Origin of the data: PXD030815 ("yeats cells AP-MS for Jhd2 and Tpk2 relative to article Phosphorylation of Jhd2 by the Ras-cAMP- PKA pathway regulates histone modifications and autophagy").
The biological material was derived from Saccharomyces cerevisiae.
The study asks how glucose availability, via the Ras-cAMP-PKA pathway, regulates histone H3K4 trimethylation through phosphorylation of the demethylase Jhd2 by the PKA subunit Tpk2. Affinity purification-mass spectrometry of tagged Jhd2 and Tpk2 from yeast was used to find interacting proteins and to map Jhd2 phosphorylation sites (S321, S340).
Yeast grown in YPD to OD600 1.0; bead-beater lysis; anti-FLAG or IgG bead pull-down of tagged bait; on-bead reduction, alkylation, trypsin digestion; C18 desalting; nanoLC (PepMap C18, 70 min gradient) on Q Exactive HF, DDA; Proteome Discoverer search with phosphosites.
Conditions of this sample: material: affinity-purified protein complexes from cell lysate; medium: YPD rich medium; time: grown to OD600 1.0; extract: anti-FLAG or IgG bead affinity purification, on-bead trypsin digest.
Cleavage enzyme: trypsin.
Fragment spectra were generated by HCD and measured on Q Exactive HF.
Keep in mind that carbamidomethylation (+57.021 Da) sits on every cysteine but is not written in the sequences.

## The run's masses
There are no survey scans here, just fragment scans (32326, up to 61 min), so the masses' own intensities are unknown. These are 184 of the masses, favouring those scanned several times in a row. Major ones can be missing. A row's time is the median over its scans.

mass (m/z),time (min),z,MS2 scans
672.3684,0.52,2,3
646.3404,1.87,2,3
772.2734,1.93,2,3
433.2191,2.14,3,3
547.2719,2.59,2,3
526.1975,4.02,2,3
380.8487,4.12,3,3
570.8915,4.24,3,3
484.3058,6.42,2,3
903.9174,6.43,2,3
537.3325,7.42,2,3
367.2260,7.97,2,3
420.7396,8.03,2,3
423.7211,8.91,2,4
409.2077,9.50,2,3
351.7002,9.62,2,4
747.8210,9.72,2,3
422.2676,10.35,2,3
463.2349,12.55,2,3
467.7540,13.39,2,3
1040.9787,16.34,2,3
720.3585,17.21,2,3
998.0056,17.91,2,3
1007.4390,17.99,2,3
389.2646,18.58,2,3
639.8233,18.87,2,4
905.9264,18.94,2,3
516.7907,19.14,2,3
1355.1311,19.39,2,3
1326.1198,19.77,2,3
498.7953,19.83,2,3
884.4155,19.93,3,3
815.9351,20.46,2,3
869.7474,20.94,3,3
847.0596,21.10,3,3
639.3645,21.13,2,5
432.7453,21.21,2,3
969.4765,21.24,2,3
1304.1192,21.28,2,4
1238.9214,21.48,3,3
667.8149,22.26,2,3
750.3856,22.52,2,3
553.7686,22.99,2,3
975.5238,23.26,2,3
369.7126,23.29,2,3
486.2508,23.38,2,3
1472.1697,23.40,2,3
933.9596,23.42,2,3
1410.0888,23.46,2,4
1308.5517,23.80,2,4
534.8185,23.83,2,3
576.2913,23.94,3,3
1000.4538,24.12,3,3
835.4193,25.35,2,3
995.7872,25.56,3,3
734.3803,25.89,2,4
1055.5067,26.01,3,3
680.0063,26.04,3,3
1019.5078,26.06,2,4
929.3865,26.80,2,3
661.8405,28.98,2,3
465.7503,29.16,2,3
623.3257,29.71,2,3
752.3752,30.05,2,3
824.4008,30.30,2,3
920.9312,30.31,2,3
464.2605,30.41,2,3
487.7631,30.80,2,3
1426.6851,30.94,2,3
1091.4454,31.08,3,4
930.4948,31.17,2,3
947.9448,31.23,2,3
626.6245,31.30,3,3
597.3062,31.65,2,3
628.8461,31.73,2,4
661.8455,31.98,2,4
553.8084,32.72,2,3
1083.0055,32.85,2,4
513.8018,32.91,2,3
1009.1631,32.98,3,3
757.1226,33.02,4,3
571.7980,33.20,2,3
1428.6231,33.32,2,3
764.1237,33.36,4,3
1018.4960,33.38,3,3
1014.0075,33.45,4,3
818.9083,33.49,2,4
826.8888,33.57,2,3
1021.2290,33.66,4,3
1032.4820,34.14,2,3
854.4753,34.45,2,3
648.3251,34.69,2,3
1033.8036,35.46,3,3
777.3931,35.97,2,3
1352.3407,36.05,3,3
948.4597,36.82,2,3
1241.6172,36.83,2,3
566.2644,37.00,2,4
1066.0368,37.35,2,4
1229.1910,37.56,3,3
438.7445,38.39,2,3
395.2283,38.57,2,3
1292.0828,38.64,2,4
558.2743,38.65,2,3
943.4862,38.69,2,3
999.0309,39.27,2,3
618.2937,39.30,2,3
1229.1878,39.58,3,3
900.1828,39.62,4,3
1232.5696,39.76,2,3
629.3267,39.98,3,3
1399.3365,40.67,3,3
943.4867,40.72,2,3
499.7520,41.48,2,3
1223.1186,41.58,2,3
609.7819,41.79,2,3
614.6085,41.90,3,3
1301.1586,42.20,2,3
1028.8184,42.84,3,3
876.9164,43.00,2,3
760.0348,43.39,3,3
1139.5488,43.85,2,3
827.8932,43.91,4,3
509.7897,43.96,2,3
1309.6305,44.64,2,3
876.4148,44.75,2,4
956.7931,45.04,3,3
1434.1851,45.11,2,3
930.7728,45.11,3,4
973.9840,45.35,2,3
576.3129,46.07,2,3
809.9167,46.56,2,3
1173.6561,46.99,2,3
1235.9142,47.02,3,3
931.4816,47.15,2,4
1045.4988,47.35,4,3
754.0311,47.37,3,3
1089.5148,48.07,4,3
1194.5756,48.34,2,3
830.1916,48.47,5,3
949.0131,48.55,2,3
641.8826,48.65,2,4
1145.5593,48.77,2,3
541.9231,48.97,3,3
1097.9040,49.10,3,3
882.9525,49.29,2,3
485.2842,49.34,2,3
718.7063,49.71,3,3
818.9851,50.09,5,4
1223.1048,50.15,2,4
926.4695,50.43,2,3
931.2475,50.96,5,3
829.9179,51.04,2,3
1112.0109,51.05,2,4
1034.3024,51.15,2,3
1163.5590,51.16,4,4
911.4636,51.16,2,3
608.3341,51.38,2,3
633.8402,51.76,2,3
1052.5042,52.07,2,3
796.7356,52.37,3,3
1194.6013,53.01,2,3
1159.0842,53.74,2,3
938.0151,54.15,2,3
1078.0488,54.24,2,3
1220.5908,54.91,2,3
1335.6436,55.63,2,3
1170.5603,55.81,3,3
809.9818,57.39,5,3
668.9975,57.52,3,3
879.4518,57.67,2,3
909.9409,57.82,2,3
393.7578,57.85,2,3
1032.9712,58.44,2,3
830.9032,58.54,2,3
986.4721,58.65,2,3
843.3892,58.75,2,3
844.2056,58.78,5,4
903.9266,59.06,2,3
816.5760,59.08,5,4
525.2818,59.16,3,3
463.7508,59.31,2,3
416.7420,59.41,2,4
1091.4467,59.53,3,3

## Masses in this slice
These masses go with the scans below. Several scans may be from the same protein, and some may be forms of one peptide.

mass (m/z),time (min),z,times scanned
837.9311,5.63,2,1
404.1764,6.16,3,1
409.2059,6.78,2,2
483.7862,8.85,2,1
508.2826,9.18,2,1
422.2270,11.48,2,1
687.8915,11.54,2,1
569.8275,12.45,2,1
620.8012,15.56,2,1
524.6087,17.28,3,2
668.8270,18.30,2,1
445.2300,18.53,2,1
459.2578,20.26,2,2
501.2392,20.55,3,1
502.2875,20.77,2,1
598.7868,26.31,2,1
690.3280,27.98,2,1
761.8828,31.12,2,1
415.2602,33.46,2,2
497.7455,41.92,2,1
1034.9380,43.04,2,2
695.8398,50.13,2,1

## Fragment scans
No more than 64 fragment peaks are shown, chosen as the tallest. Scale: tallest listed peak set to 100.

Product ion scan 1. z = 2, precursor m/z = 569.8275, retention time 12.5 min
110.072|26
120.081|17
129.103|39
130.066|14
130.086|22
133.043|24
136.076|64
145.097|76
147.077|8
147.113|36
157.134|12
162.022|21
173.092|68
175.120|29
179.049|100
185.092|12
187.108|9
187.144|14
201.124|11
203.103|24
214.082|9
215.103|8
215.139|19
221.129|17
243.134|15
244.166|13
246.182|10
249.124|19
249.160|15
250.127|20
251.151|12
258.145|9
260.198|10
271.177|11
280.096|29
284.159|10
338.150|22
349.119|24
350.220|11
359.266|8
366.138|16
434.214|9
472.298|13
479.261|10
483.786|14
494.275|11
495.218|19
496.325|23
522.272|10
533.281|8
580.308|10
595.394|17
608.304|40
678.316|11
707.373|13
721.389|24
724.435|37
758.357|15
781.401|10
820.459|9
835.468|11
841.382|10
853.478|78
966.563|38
Explained peaks: 147.113: y1 +K, 246.182: y2 +V, 359.266: y3 +I, 496.325: y4 +H, 595.394: y5 +V, 724.435: y6 +E, 853.478: y7 +E, 966.563: y8 +I, 483.786: y8^2+, 173.092: b2 +TA, 129.103: y1-H2O, 130.086: y1-NH3, 835.468: y7-H2O, 145.097: a2, 350.220: VHI internal, 479.261: EVHI internal, 495.218: EEVH internal, 110.072: imm H
Best hit: TAIEEVHIVK, secure, 99%
Source protein: Eukaryotic peptide chain release factor GTP-binding subunit (SUP35, P05453)

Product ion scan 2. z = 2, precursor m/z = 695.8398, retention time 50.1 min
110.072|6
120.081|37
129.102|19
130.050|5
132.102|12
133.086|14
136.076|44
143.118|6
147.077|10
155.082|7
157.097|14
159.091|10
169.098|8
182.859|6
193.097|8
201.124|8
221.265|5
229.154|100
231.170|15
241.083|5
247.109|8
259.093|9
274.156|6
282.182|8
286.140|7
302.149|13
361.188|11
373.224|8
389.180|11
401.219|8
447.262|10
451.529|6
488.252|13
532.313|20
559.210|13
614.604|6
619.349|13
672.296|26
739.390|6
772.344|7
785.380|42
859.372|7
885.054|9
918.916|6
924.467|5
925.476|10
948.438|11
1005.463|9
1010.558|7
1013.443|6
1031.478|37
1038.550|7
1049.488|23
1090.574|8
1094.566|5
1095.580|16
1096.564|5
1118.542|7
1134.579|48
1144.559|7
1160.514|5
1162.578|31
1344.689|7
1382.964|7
Explained peaks: 132.102: y1 +L, 231.170: y2 +V, 532.313: y5 +PGF, 619.349: y6 +S, 157.097: b2 +GV, 286.140: b3 +E, 772.344: b7, 859.372: b8 +S, 1013.443: b10 +PG, 1160.514: b11 +F, 129.102: a2, 120.081: imm F
Best hit: GVEEEDISPGFVL, secure, 99%
Source protein: Eukaryotic peptide chain release factor GTP-binding subunit (SUP35, P05453)

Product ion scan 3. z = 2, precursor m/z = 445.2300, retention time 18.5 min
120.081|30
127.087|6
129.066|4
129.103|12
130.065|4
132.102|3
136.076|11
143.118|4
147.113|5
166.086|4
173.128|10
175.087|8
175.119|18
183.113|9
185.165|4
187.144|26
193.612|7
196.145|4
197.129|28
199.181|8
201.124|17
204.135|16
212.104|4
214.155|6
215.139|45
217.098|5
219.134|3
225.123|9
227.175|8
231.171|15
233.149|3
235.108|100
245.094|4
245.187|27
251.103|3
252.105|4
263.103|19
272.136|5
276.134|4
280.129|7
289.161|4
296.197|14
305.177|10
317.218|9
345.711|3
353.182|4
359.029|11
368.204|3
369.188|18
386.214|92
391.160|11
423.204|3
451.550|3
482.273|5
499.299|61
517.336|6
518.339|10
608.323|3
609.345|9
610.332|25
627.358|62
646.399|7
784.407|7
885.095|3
Explained peaks: 175.119: y1 +R, 289.161: y2 +N, 386.214: y3 +P, 499.299: y4 +L, 627.358: y5 +Q, 263.103: b2 +DF, 391.160: b3 +Q, 272.136: y2-NH3, 368.204: y3-H2O, 369.188: y3-NH3, 482.273: y4-NH3, 610.332: y5-NH3, 245.094: b2-H2O, 235.108: a2, 212.104: PN internal, 276.134: FQ internal, 120.081: imm F
Best hit: DFQLPNR, secure, 99%
Source protein: Threonine--tRNA ligase, cytoplasmic (THS1, P04801) (or a close relative)

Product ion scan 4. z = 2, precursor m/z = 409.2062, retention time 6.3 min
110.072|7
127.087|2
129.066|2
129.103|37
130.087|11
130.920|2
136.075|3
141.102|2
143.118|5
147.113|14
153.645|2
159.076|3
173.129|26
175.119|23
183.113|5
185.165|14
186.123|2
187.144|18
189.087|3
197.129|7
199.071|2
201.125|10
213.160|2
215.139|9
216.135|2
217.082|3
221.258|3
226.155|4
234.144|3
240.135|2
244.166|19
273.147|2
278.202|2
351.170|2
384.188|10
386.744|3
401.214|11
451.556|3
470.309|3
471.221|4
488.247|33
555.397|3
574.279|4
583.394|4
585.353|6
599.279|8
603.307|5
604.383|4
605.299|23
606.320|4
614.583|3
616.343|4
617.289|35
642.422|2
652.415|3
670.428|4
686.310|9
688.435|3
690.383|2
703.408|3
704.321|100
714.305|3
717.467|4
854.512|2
Explained peaks: 175.119: y1 +R, 401.214: y3 +PE, 488.247: y4 +S, 617.289: y5 +E, 704.321: y6 +S, 201.125: b2 +IS, 384.188: y3-NH3, 471.221: y4-NH3, 599.279: y5-H2O, 686.310: y6-H2O, 183.113: b2-H2O, 173.129: a2, 189.087: SE-CO internal, 199.071: SE-H2O internal, 217.082: SE internal
Best hit: ISESPER, secure, 99%
Source protein: Threonine--tRNA ligase, cytoplasmic (THS1, P04801)

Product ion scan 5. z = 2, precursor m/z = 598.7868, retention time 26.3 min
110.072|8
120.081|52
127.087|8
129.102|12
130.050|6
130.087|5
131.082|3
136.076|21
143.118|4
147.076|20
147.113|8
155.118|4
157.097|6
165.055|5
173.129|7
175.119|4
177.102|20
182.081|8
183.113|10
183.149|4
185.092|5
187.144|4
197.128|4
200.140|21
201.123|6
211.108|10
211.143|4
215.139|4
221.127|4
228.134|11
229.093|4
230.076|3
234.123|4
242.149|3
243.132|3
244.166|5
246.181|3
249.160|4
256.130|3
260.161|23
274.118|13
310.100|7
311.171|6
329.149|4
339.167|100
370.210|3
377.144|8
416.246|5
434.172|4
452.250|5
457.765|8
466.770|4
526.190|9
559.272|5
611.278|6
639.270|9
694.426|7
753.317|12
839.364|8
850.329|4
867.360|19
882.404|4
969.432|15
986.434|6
Explained peaks: 147.113: y1 +K, 246.181: y2 +V, 882.404: y7, 969.432: y8 +S, 228.134: b2 +NL, 129.102: y1-H2O, 130.087: y1-NH3, 211.108: b2-NH3, 200.140: a2, 120.081: imm F
Best hit: NLSDQMDFVK, uncertain, 60%
Source protein: Sterol 24-C-methyltransferase ERG6 (ERG6, P25087), if the peptide is right

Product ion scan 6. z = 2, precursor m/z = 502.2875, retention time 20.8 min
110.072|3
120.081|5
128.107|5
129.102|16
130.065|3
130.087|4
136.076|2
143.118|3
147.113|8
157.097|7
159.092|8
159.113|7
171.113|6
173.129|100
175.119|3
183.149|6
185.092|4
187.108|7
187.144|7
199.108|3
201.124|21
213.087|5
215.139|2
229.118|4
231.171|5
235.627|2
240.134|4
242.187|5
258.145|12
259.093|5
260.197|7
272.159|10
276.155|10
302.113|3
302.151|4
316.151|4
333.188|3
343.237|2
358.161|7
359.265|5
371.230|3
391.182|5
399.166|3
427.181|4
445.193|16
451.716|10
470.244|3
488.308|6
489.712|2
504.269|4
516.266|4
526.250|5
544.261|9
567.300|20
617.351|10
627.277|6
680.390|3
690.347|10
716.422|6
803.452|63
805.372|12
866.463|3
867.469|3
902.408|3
Explained peaks: 147.113: y1 +K, 260.197: y2 +L, 359.265: y3 +V, 488.308: y4 +E, 617.351: y5 +E, 716.422: y6 +V, 803.452: y7 +S, 201.124: b2 +TV, 516.266: b5 +SVE, 129.102: y1-H2O, 130.087: y1-NH3, 242.187: y2-H2O, 173.129: a2, 159.113: VS-CO internal, 187.108: VS internal, 229.118: VE internal, 259.093: EE internal, 316.151: SVE internal, 358.161: VEE internal, 445.193: SVEE internal
Best hit: TVSVEEVLK, secure, 99%
Source protein: Threonine--tRNA ligase, cytoplasmic (THS1, P04801)

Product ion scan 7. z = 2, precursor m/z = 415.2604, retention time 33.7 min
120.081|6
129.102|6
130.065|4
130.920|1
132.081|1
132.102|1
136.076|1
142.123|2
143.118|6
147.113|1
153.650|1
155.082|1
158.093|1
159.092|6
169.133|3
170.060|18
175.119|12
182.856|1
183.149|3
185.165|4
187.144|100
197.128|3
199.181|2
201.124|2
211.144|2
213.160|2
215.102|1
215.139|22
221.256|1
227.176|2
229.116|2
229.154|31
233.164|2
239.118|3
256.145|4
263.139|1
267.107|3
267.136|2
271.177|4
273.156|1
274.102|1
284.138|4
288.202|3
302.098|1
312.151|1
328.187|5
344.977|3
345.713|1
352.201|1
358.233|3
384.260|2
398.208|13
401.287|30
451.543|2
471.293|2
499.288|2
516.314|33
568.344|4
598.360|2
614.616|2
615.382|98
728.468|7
Explained peaks: 175.119: y1 +R, 288.202: y2 +L, 401.287: y3 +L, 516.314: y4 +D, 615.382: y5 +V, 728.468: y6 +L, 215.139: b2 +TL, 158.093: y1-NH3, 271.177: y2-NH3, 384.260: y3-NH3, 499.288: y4-NH3, 598.360: y5-NH3, 197.128: b2-H2O, 187.144: a2, 185.165: LV-CO internal, 199.181: LL-CO internal, 213.160: LV internal, 215.102: VD internal, 227.176: LL internal, 328.187: LVD internal
Best hit: TLVDLLR, secure, 99%
Source protein: Threonine--tRNA ligase, cytoplasmic (THS1, P04801)

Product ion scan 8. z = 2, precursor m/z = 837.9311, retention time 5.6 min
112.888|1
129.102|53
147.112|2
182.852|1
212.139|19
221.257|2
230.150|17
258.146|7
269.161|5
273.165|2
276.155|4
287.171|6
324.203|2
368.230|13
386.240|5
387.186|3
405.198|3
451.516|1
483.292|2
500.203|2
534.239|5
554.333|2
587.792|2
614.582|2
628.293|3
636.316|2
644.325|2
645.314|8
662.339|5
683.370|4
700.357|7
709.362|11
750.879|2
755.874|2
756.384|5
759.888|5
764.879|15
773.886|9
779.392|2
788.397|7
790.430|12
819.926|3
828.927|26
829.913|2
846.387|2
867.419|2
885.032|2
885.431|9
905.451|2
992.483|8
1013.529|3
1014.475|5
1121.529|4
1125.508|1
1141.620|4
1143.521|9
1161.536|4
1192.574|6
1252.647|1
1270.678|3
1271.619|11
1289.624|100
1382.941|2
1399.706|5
Explained peaks: 147.112: y1 +K, 276.155: y2 +E, 405.198: y3 +E, 534.239: y4 +E, 662.339: y5 +K, 790.430: y6 +K, 905.451: y7 +D, 992.483: y8 +S, 1121.529: y9 +E, 1192.574: y10 +A, 1289.624: y11 +P, 645.314: y11^2+, 709.362: y12^2+ +K, 759.888: y13^2+ +T, 788.397: y14^2+ +G, 258.146: b3 +VGT, 386.240: b4 +K, 483.292: b5 +P, 554.333: b6 +A, 683.370: b7 +E, 885.431: b9 +SD, 1013.529: b10 +K, 1141.620: b11 +K, 1270.678: b12 +E, 1399.706: b13 +E, 700.357: b13^2+, 764.879: b14^2+ +E, 387.186: y3-H2O, 644.325: y5-H2O, 1271.619: y11-H2O, 636.316: y11-H2O^2+, 750.879: y13-H2O^2+, 779.392: y14-H2O^2+, 368.230: b4-H2O, 867.419: b9-H2O, 1252.647: b12-H2O, 755.874: b14-H2O^2+, 129.102: a2, 230.150: a3, 828.927: p-H2O^2+, 269.161: GTK-H2O internal, 287.171: GTK internal, 628.293: PAESDK internal
Best hit: VGTKPAESDKKEEEK, secure, 99%
Source protein: Eukaryotic peptide chain release factor GTP-binding subunit (SUP35, P05453)

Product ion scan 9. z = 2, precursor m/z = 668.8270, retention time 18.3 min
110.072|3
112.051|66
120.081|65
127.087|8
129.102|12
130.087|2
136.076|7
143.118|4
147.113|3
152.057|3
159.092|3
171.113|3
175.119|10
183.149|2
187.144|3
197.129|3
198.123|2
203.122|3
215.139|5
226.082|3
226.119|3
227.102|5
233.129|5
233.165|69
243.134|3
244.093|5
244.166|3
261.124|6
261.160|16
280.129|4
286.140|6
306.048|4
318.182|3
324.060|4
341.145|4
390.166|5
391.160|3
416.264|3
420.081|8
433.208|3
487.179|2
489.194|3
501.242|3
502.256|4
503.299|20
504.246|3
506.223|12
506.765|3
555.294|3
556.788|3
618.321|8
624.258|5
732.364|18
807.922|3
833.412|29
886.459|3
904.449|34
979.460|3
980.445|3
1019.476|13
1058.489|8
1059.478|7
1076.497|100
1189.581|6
Explained peaks: 175.119: y1 +R, 416.264: y3 +LQ, 503.299: y4 +S, 618.321: y5 +D, 732.364: y6 +N, 833.412: y7 +T, 904.449: y8 +A, 1019.476: y9 +D, 1076.497: y10 +G, 1189.581: y11 +L, 261.160: b2 +FL, 318.182: b3 +G, 433.208: b4 +D, 504.246: b5 +A, 1058.489: y10-H2O, 1059.478: y10-NH3, 233.165: a2, 143.118: LG-CO internal, 171.113: LG internal, 244.093: GDA internal, 286.140: LGD internal, 120.081: imm F
Best hit: FLGDATNDSLQR, secure, 99%
Source protein: Threonine--tRNA ligase, cytoplasmic (THS1, P04801)

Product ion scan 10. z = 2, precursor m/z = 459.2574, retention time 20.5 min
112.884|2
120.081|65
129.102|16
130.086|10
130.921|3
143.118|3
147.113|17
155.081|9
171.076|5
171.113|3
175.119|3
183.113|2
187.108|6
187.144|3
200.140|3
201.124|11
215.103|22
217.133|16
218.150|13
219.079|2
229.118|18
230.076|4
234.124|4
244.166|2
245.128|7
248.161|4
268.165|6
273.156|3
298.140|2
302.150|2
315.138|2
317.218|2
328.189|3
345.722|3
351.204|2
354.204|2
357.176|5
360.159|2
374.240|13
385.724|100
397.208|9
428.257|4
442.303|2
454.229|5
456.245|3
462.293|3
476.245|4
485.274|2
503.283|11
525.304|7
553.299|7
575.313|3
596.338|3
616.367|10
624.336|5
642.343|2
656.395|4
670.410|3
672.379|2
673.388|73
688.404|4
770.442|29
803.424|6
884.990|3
Explained peaks: 147.113: y1 +K, 218.150: y2 +A, 317.218: y3 +V, 374.240: y4 +G, 503.283: y5 +E, 616.367: y6 +L, 673.388: y7 +G, 770.442: y8 +P, 385.724: y8^2+, 245.128: b2 +FP, 302.150: b3 +G, 129.102: y1-H2O, 130.086: y1-NH3, 200.140: y2-H2O, 201.124: y2-NH3, 485.274: y5-H2O, 328.189: y7-H2O^2+, 217.133: a2, 143.118: GL-CO internal, 155.081: PG internal, 171.113: GL internal, 268.165: PGL internal, 357.176: GLEG internal, 397.208: PGLE internal, 454.229: PGLEG internal, 553.299: PGLEGV internal, 120.081: imm F
Best hit: FPGLEGVAK, secure, 99%
Source protein: Threonine--tRNA ligase, cytoplasmic (THS1, P04801)

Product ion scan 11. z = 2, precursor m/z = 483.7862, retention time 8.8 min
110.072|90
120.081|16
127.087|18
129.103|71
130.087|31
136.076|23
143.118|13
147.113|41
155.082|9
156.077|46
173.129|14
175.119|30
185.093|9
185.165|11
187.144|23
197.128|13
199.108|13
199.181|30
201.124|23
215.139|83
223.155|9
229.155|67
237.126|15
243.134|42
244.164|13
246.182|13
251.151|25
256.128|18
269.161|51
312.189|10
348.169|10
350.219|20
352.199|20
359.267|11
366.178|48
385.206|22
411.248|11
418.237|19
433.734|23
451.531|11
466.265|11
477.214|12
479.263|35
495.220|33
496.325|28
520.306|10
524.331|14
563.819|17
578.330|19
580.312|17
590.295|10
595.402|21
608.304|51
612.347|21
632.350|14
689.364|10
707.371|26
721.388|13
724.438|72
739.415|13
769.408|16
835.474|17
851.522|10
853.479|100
Relative to scan 1, the neutral mass is about 172.08 Da lighter. Recurring here: that scan's y1, y2, y3, y4, y6 and y7.
Explained peaks: 147.113: y1 +K, 246.182: y2 +V, 359.267: y3 +I, 496.325: y4 +H, 724.438: y6 +EV, 853.479: y7 +E, 243.134: b2 +IE, 608.304: b5 +EVH, 721.388: b6 +I, 129.103: y1-H2O, 130.087: y1-NH3, 229.155: y2-NH3, 835.474: y7-H2O, 418.237: y7-H2O^2+, 590.295: b5-H2O, 215.139: a2, 580.312: a5, 223.155: HI-CO internal, 251.151: HI internal, 348.169: EVH-H2O internal, 350.219: VHI internal, 366.178: EVH internal, 479.263: EVHI internal, 495.220: EEVH internal, 110.072: imm H
Best hit: IEEVHIVK, secure, 99%
Source protein: Eukaryotic peptide chain release factor GTP-binding subunit (SUP35, P05453)

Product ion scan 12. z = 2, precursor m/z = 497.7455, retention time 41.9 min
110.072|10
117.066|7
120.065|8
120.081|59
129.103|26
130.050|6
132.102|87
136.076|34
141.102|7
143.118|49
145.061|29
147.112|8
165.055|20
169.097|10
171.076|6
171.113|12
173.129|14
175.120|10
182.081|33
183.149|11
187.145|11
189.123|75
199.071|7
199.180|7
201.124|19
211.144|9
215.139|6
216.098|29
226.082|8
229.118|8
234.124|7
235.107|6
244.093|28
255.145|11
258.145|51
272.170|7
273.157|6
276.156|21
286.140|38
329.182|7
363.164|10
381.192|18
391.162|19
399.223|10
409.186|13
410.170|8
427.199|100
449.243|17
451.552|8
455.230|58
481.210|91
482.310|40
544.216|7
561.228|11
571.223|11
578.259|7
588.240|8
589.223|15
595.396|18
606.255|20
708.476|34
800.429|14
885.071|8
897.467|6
Explained peaks: 132.102: y1 +L, 189.123: y2 +G, 276.156: y3 +S, 244.093: b2 +NE, 391.162: b3 +F, 606.255: b6 +SGA, 171.113: y2-H2O, 258.145: y3-H2O, 226.082: b2-H2O, 588.240: b6-H2O, 589.223: b6-NH3, 216.098: a2, 363.164: a3, 578.259: a6, 329.182: SGAL internal, 120.081: imm F
Best hit: NEFSGALSGL, secure, 99%
Source protein: Threonine--tRNA ligase, cytoplasmic (THS1, P04801)

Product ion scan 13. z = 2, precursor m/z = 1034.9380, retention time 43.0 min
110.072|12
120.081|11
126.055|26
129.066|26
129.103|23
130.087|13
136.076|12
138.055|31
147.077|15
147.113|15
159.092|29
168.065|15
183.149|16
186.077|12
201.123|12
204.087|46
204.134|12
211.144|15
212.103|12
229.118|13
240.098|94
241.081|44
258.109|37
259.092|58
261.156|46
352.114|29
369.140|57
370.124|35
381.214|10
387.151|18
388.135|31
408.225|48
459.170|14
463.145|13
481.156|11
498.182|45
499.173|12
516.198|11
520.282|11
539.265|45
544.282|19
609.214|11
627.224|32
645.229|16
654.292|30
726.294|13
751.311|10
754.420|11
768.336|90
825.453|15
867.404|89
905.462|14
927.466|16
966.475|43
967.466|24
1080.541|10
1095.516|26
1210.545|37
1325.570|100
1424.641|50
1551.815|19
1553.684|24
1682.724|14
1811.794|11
Explained peaks: 147.113: y1 +K, 204.134: y2 +G, 261.156: y3 +G, 408.225: y4 +F, 539.265: y5 +M, 654.292: y6 +D, 768.336: y7 +N, 867.404: y8 +V, 966.475: y9 +V, 1095.516: y10 +E, 1210.545: y11 +D, 1325.570: y12 +D, 1424.641: y13 +V, 1553.684: y14 +E, 1682.724: y15 +E, 258.109: b2 +EQ, 387.151: b3 +E, 516.198: b4 +E, 129.103: y1-H2O, 130.087: y1-NH3, 751.311: y7-NH3, 240.098: b2-H2O, 241.081: b2-NH3, 369.140: b3-H2O, 370.124: b3-NH3, 498.182: b4-H2O, 499.173: b4-NH3, 627.224: b5-H2O, 726.294: b6-H2O, 201.123: EV-CO internal, 229.118: EV internal, 259.092: EE internal, 388.135: EEE internal, 459.170: EVDD internal, 120.081: imm F
Best hit: EQEEEVDDEVVNDMFGGK, secure, 99%
Source protein: Eukaryotic peptide chain release factor GTP-binding subunit (SUP35, P05453)

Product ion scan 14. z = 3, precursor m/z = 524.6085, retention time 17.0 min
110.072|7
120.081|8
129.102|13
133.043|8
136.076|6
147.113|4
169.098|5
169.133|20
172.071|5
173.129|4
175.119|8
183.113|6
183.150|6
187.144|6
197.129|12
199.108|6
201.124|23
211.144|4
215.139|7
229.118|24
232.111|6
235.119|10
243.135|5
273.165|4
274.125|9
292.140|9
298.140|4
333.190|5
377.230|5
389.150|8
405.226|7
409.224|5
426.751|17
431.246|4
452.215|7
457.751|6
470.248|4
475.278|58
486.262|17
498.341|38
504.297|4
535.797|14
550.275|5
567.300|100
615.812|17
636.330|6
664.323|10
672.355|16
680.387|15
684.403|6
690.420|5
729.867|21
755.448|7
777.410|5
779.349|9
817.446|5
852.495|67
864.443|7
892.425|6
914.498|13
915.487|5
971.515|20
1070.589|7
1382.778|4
Explained peaks: 175.119: y1 +R, 333.190: y3 +TG, 470.248: y4 +H, 567.300: y5 +P, 680.387: y6 +I, 817.446: y7 +H, 409.224: y7^2+, 914.498: y8 +P, 457.751: y8^2+, 971.515: y9 +G, 486.262: y9^2+, 1070.589: y10 +V, 535.797: y10^2+, 615.812: y11^2+ +C, 672.355: y12^2+ +L, 729.867: y13^2+ +D, 229.118: b2 +ID, 550.275: y5-NH3, 201.124: a2, 183.150: IP-CO internal, 211.144: IP internal, 235.119: PH internal, 274.125: LC internal, 292.140: GPH internal, 389.150: DLC internal, 405.226: GPHI internal, 110.072: imm H, 133.043: imm C(cam)
Best hit: IDLCVGPHIPHTGR, secure, 99%
Source protein: Threonine--tRNA ligase, cytoplasmic (THS1, P04801)

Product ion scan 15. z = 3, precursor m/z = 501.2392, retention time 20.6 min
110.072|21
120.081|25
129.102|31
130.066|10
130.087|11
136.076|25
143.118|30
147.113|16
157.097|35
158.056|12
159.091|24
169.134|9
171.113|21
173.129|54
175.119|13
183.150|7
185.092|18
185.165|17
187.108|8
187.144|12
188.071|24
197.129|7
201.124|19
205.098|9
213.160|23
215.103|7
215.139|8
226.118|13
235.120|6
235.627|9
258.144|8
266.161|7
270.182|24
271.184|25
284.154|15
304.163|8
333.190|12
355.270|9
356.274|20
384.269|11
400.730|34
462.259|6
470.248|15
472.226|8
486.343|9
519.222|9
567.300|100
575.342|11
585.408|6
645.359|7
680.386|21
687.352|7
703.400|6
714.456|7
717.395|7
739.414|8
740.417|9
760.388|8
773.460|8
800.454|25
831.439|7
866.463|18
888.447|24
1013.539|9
Explained peaks: 175.119: y1 +R, 333.190: y3 +GT, 470.248: y4 +H, 235.627: y4^2+, 567.300: y5 +P, 284.154: y5^2+, 680.386: y6 +L, 866.463: y7 +W, 1013.539: y8 +F, 472.226: y12^3+, 185.092: b2 +SP, 157.097: a2, 110.072: imm H, 120.081: imm F, 159.091: imm W
Best hit: SPGSCFWLPHGTR, secure, 99%
Source protein: Threonine--tRNA ligase, cytoplasmic (THS1, P04801)

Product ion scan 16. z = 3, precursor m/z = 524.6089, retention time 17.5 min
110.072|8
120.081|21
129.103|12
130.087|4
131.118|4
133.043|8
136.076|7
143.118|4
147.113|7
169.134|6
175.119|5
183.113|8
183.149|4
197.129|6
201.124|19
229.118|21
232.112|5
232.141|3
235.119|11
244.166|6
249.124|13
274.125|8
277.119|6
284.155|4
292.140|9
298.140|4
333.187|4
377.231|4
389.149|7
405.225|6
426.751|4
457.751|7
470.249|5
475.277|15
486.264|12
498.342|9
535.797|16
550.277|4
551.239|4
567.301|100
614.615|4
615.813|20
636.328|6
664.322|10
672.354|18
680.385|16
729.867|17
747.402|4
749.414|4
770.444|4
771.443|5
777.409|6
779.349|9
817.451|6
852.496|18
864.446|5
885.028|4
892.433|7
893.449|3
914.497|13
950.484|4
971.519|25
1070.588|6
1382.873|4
Same precursor as scan 14. The peaks in common include scan 14's y8^2+, y9, y9^2+, y10, y10^2+, y11^2+, y12^2+ and y13^2+.
Explained peaks: 175.119: y1 +R, 232.141: y2 +G, 333.187: y3 +T, 470.249: y4 +H, 567.301: y5 +P, 284.155: y5^2+, 680.385: y6 +I, 817.451: y7 +H, 914.497: y8 +P, 457.751: y8^2+, 971.519: y9 +G, 486.264: y9^2+, 1070.588: y10 +V, 535.797: y10^2+, 615.813: y11^2+ +C, 672.354: y12^2+ +L, 729.867: y13^2+ +D, 229.118: b2 +ID, 892.433: b8, 550.277: y5-NH3, 201.124: a2, 864.446: a8, 235.119: PH internal, 274.125: LC internal, 292.140: GPH internal, 389.149: DLC internal, 405.225: GPHI internal, 110.072: imm H, 133.043: imm C(cam)
Best hit: IDLCVGPHIPHTGR, secure, 99%
Source protein: Threonine--tRNA ligase, cytoplasmic (THS1, P04801)

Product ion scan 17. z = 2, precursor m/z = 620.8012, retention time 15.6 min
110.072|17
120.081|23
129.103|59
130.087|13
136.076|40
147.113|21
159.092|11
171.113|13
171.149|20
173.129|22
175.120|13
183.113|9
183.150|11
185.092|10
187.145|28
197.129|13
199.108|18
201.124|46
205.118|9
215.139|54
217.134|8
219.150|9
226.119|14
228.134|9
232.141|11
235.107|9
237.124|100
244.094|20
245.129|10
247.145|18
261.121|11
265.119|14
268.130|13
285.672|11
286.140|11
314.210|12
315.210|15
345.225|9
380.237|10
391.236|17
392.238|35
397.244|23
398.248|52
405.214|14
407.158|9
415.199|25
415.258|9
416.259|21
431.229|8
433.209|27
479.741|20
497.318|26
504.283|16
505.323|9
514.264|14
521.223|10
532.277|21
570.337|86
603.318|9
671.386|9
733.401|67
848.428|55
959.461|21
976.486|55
Explained peaks: 175.120: y1 +R, 232.141: y2 +G, 345.225: y3 +L, 570.337: y5 +PQ, 285.672: y5^2+, 733.401: y6 +Y, 848.428: y7 +D, 976.486: y8 +Q, 265.119: b2 +TY, 959.461: y8-NH3, 479.741: y8-H2O^2+, 237.124: a2, 407.158: YQD internal, 136.076: imm Y
Best hit: TYQDYPQLGR, secure, 99%
Source protein: Eukaryotic peptide chain release factor GTP-binding subunit (SUP35, P05453)

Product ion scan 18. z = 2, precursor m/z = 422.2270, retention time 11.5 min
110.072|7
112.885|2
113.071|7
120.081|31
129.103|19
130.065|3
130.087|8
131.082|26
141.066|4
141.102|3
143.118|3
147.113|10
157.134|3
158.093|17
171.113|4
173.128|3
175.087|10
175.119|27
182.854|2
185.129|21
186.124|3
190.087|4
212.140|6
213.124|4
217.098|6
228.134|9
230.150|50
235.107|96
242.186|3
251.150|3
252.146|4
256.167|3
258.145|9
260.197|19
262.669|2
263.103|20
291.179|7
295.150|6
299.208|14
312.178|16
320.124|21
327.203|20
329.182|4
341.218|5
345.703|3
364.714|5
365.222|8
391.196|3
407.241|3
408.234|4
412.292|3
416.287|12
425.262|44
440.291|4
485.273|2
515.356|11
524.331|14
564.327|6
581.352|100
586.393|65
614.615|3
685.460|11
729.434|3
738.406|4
Explained peaks: 175.119: y1 +R, 312.178: y2 +H, 425.262: y3 +I, 524.331: y4 +V, 262.669: y4^2+, 581.352: y5 +G, 291.179: y5^2+, 364.714: y6^2+ +F, 263.103: b2 +DF, 320.124: b3 +G, 158.093: y1-NH3, 295.150: y2-NH3, 408.234: y3-NH3, 564.327: y5-NH3, 235.107: a2, 251.150: IH internal, 407.241: GVIH internal, 110.072: imm H, 120.081: imm F
Best hit: DFGVIHR, secure, 99%
Source protein: Threonine--tRNA ligase, cytoplasmic (THS1, P04801)

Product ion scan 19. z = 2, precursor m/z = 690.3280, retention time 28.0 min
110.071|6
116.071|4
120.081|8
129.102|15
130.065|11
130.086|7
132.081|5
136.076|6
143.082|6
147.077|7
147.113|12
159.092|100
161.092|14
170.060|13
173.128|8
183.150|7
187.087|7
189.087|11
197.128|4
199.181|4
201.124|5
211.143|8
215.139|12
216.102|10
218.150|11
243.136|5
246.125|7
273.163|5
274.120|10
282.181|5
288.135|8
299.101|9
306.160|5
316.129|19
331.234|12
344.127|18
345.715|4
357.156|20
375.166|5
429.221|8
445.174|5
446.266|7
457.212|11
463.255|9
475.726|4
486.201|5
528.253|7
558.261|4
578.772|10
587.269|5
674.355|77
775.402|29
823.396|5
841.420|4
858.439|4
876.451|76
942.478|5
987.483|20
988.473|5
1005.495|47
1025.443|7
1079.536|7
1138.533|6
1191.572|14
Explained peaks: 147.113: y1 +K, 218.150: y2 +A, 331.234: y3 +I, 446.266: y4 +D, 674.355: y6 +PM, 775.402: y7 +T, 876.451: y8 +T, 1005.495: y9 +E, 1191.572: y10 +W, 189.087: b2 +TS, 375.166: b3 +W, 129.102: y1-H2O, 130.086: y1-NH3, 201.124: y2-NH3, 858.439: y8-H2O, 987.483: y9-H2O, 988.473: y9-NH3, 357.156: b3-H2O, 486.201: b4-H2O, 161.092: a2, 246.125: SW-CO internal, 274.120: SW internal, 288.135: WE-CO internal, 316.129: WE internal, 344.127: PMD internal, 445.174: TPMD internal, 457.212: PMDI internal, 528.253: PMDIA internal, 159.092: imm W
Best hit: TSWETTPMDIAK, secure, 99%
Source protein: Threonine--tRNA ligase, cytoplasmic (THS1, P04801)

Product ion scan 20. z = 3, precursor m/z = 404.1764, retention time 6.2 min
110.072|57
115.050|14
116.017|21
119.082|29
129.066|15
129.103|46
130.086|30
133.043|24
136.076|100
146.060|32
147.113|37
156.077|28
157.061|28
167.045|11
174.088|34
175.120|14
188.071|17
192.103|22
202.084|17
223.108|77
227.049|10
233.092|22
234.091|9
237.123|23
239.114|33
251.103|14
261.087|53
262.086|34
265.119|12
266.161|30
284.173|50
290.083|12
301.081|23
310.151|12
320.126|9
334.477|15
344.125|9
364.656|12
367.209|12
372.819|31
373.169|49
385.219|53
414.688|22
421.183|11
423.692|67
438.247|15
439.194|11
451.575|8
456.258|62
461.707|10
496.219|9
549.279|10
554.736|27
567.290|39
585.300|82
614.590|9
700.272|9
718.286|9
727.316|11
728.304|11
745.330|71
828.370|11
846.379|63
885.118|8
Explained peaks: 147.113: y1 +K, 284.173: y2 +H, 385.219: y3 +T, 456.258: y4 +A, 585.300: y5 +E, 745.330: y6 +C, 373.169: y6^2+, 846.379: y7 +T, 423.692: y7^2+, 202.084: b2 +NS, 129.103: y1-H2O, 130.086: y1-NH3, 266.161: y2-H2O, 367.209: y3-H2O, 438.247: y4-H2O, 567.290: y5-H2O, 727.316: y6-H2O, 728.304: y6-NH3, 364.656: y6-NH3^2+, 828.370: y7-H2O, 414.688: y7-H2O^2+, 496.219: y8-H2O^2+, 174.088: a2, 223.108: SY-CO internal, 233.092: SY-H2O internal, 234.091: TC-CO internal, 237.123: YT-CO internal, 239.114: TH internal, 251.103: SY internal, 262.086: TC internal, 265.119: YT internal, 290.083: CE internal, 310.151: ATH internal, 439.194: EATH internal, 110.072: imm H, 133.043: imm C(cam), 136.076: imm Y
Best hit: NSYTCEATHK, secure, 99%

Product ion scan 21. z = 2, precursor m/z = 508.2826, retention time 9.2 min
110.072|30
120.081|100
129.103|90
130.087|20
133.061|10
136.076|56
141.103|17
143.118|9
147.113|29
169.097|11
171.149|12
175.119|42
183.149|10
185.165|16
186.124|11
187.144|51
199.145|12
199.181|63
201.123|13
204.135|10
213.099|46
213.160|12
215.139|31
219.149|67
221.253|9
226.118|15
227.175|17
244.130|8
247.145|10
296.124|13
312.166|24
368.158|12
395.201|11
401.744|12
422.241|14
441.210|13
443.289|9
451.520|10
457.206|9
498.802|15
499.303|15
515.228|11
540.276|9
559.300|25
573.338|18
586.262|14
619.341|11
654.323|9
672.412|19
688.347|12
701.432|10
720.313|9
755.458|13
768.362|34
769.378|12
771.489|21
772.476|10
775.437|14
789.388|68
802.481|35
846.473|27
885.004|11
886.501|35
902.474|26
Explained peaks: 147.113: y1 +K, 204.135: y2 +G, 422.241: y4 +FA, 559.300: y5 +H, 688.347: y6 +E, 789.388: y7 +T, 395.201: y7^2+, 902.474: y8 +L, 227.175: b2 +IL, 129.103: y1-H2O, 130.087: y1-NH3, 186.124: y2-H2O, 199.181: a2, 368.158: TEH internal, 515.228: TEHF internal, 110.072: imm H, 120.081: imm F
Best hit: ILTEHFAGK, secure, 99%
Source protein: Threonine--tRNA ligase, cytoplasmic (THS1, P04801)

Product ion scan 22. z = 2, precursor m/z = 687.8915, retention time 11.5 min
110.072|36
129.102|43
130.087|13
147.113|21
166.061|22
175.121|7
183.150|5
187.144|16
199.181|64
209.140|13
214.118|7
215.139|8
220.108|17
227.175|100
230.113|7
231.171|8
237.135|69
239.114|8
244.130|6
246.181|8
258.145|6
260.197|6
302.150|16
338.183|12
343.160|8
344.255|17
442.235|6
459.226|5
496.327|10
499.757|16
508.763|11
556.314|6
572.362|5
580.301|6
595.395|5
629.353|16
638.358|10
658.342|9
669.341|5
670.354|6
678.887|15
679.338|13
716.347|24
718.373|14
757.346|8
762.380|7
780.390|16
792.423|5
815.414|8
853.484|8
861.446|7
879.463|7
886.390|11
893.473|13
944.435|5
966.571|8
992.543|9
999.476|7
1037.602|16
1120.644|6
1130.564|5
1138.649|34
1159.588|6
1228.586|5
Compared with scan 1, this peptide measures about 236.13 Da heavier. Shared peaks include that scan's y1, y2, y4, y5, y7 and y8.
Explained peaks: 147.113: y1 +K, 246.181: y2 +V, 496.327: y4 +HI, 595.395: y5 +V, 853.484: y7 +EE, 966.571: y8 +I, 1037.602: y9 +A, 1138.649: y10 +T, 638.358: y11^2+ +H, 237.135: b2 +VH, 338.183: b3 +T, 780.390: b7, 879.463: b8 +V, 508.763: b9^2+ +H, 129.102: y1-H2O, 130.087: y1-NH3, 1120.644: y10-H2O, 629.353: y11-H2O^2+, 762.380: b7-H2O, 861.446: b8-H2O, 499.757: b9-H2O^2+, 209.140: a2, 678.887: p-H2O^2+, 110.072: imm H
Best hit: VHTAIEEVHIVK, secure, 99%
Source protein: Eukaryotic peptide chain release factor GTP-binding subunit (SUP35, P05453)

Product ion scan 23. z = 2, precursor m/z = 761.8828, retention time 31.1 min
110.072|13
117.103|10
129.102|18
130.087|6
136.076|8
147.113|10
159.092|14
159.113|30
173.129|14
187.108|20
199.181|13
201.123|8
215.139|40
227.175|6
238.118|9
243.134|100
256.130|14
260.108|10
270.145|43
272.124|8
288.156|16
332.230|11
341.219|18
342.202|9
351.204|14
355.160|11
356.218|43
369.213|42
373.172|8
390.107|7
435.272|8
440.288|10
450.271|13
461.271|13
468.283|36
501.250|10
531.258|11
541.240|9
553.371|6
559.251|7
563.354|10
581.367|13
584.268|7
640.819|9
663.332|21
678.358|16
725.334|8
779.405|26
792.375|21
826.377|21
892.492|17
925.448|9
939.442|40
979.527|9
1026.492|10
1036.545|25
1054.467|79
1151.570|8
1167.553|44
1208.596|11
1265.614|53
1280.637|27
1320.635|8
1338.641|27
Explained peaks: 147.113: y1 +K, 332.230: y3 +GK, 461.271: y4 +E, 663.332: y6 +SD, 792.375: y7 +E, 939.442: y8 +F, 1054.467: y9 +D, 1167.553: y10 +L, 1280.637: y11 +L, 640.819: y11^2+, 243.134: b2 +LE, 356.218: b3 +L, 129.102: y1-H2O, 130.087: y1-NH3, 215.139: a2, 342.202: LLD internal
Best hit: LELLDFESDEGKK, secure, 99%
Source protein: Threonine--tRNA ligase, cytoplasmic (THS1, P04801)

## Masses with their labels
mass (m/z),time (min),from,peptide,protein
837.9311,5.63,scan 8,VGTKPAESDKKEEEK,SUP35
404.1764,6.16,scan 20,NSYTCEATHK,-
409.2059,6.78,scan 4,ISESPER,THS1
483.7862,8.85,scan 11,IEEVHIVK,SUP35
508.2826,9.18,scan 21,ILTEHFAGK,THS1
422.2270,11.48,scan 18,DFGVIHR,THS1
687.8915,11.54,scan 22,VHTAIEEVHIVK,SUP35
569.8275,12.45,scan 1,TAIEEVHIVK,SUP35
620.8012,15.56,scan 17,TYQDYPQLGR,SUP35
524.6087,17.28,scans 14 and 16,IDLCVGPHIPHTGR,THS1
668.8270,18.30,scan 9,FLGDATNDSLQR,THS1
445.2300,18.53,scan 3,DFQLPNR,THS1 (or a close relative)
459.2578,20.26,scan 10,FPGLEGVAK,THS1
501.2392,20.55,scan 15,SPGSCFWLPHGTR,THS1
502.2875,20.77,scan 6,TVSVEEVLK,THS1
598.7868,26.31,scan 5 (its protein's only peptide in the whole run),NLSDQMDFVK (uncertain),"ERG6, if the peptide is right (rests on one peptide)"
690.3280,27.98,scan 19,TSWETTPMDIAK,THS1
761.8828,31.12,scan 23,LELLDFESDEGKK,THS1
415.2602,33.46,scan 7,TLVDLLR,THS1
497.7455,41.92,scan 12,NEFSGALSGL,THS1
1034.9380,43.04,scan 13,EQEEEVDDEVVNDMFGGK,SUP35
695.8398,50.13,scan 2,GVEEEDISPGFVL,SUP35

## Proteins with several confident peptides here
- Scans 1, 2, 8, 11, 13, 17 and 22: 7 peptides of Eukaryotic peptide chain release factor GTP-binding subunit (SUP35, P05453). These scans cover residues 161-175, 241-258, 557-569, 605-616 and 656-665 of its 685 residues.
- Scans 3, 4, 6, 7, 9, 10, 12, 14, 15, 16, 18, 19, 21 and 23: 13 peptides of Threonine--tRNA ligase, cytoplasmic (THS1, P04801). These scans cover residues 88-99, 135-147, 192-198, 205-213, 265-278, 292-303, 346-358, 362-368, 443-459, 571-577, 612-620 and 710-718 of its 734 residues. 1 of the peptides could also come from a close relative.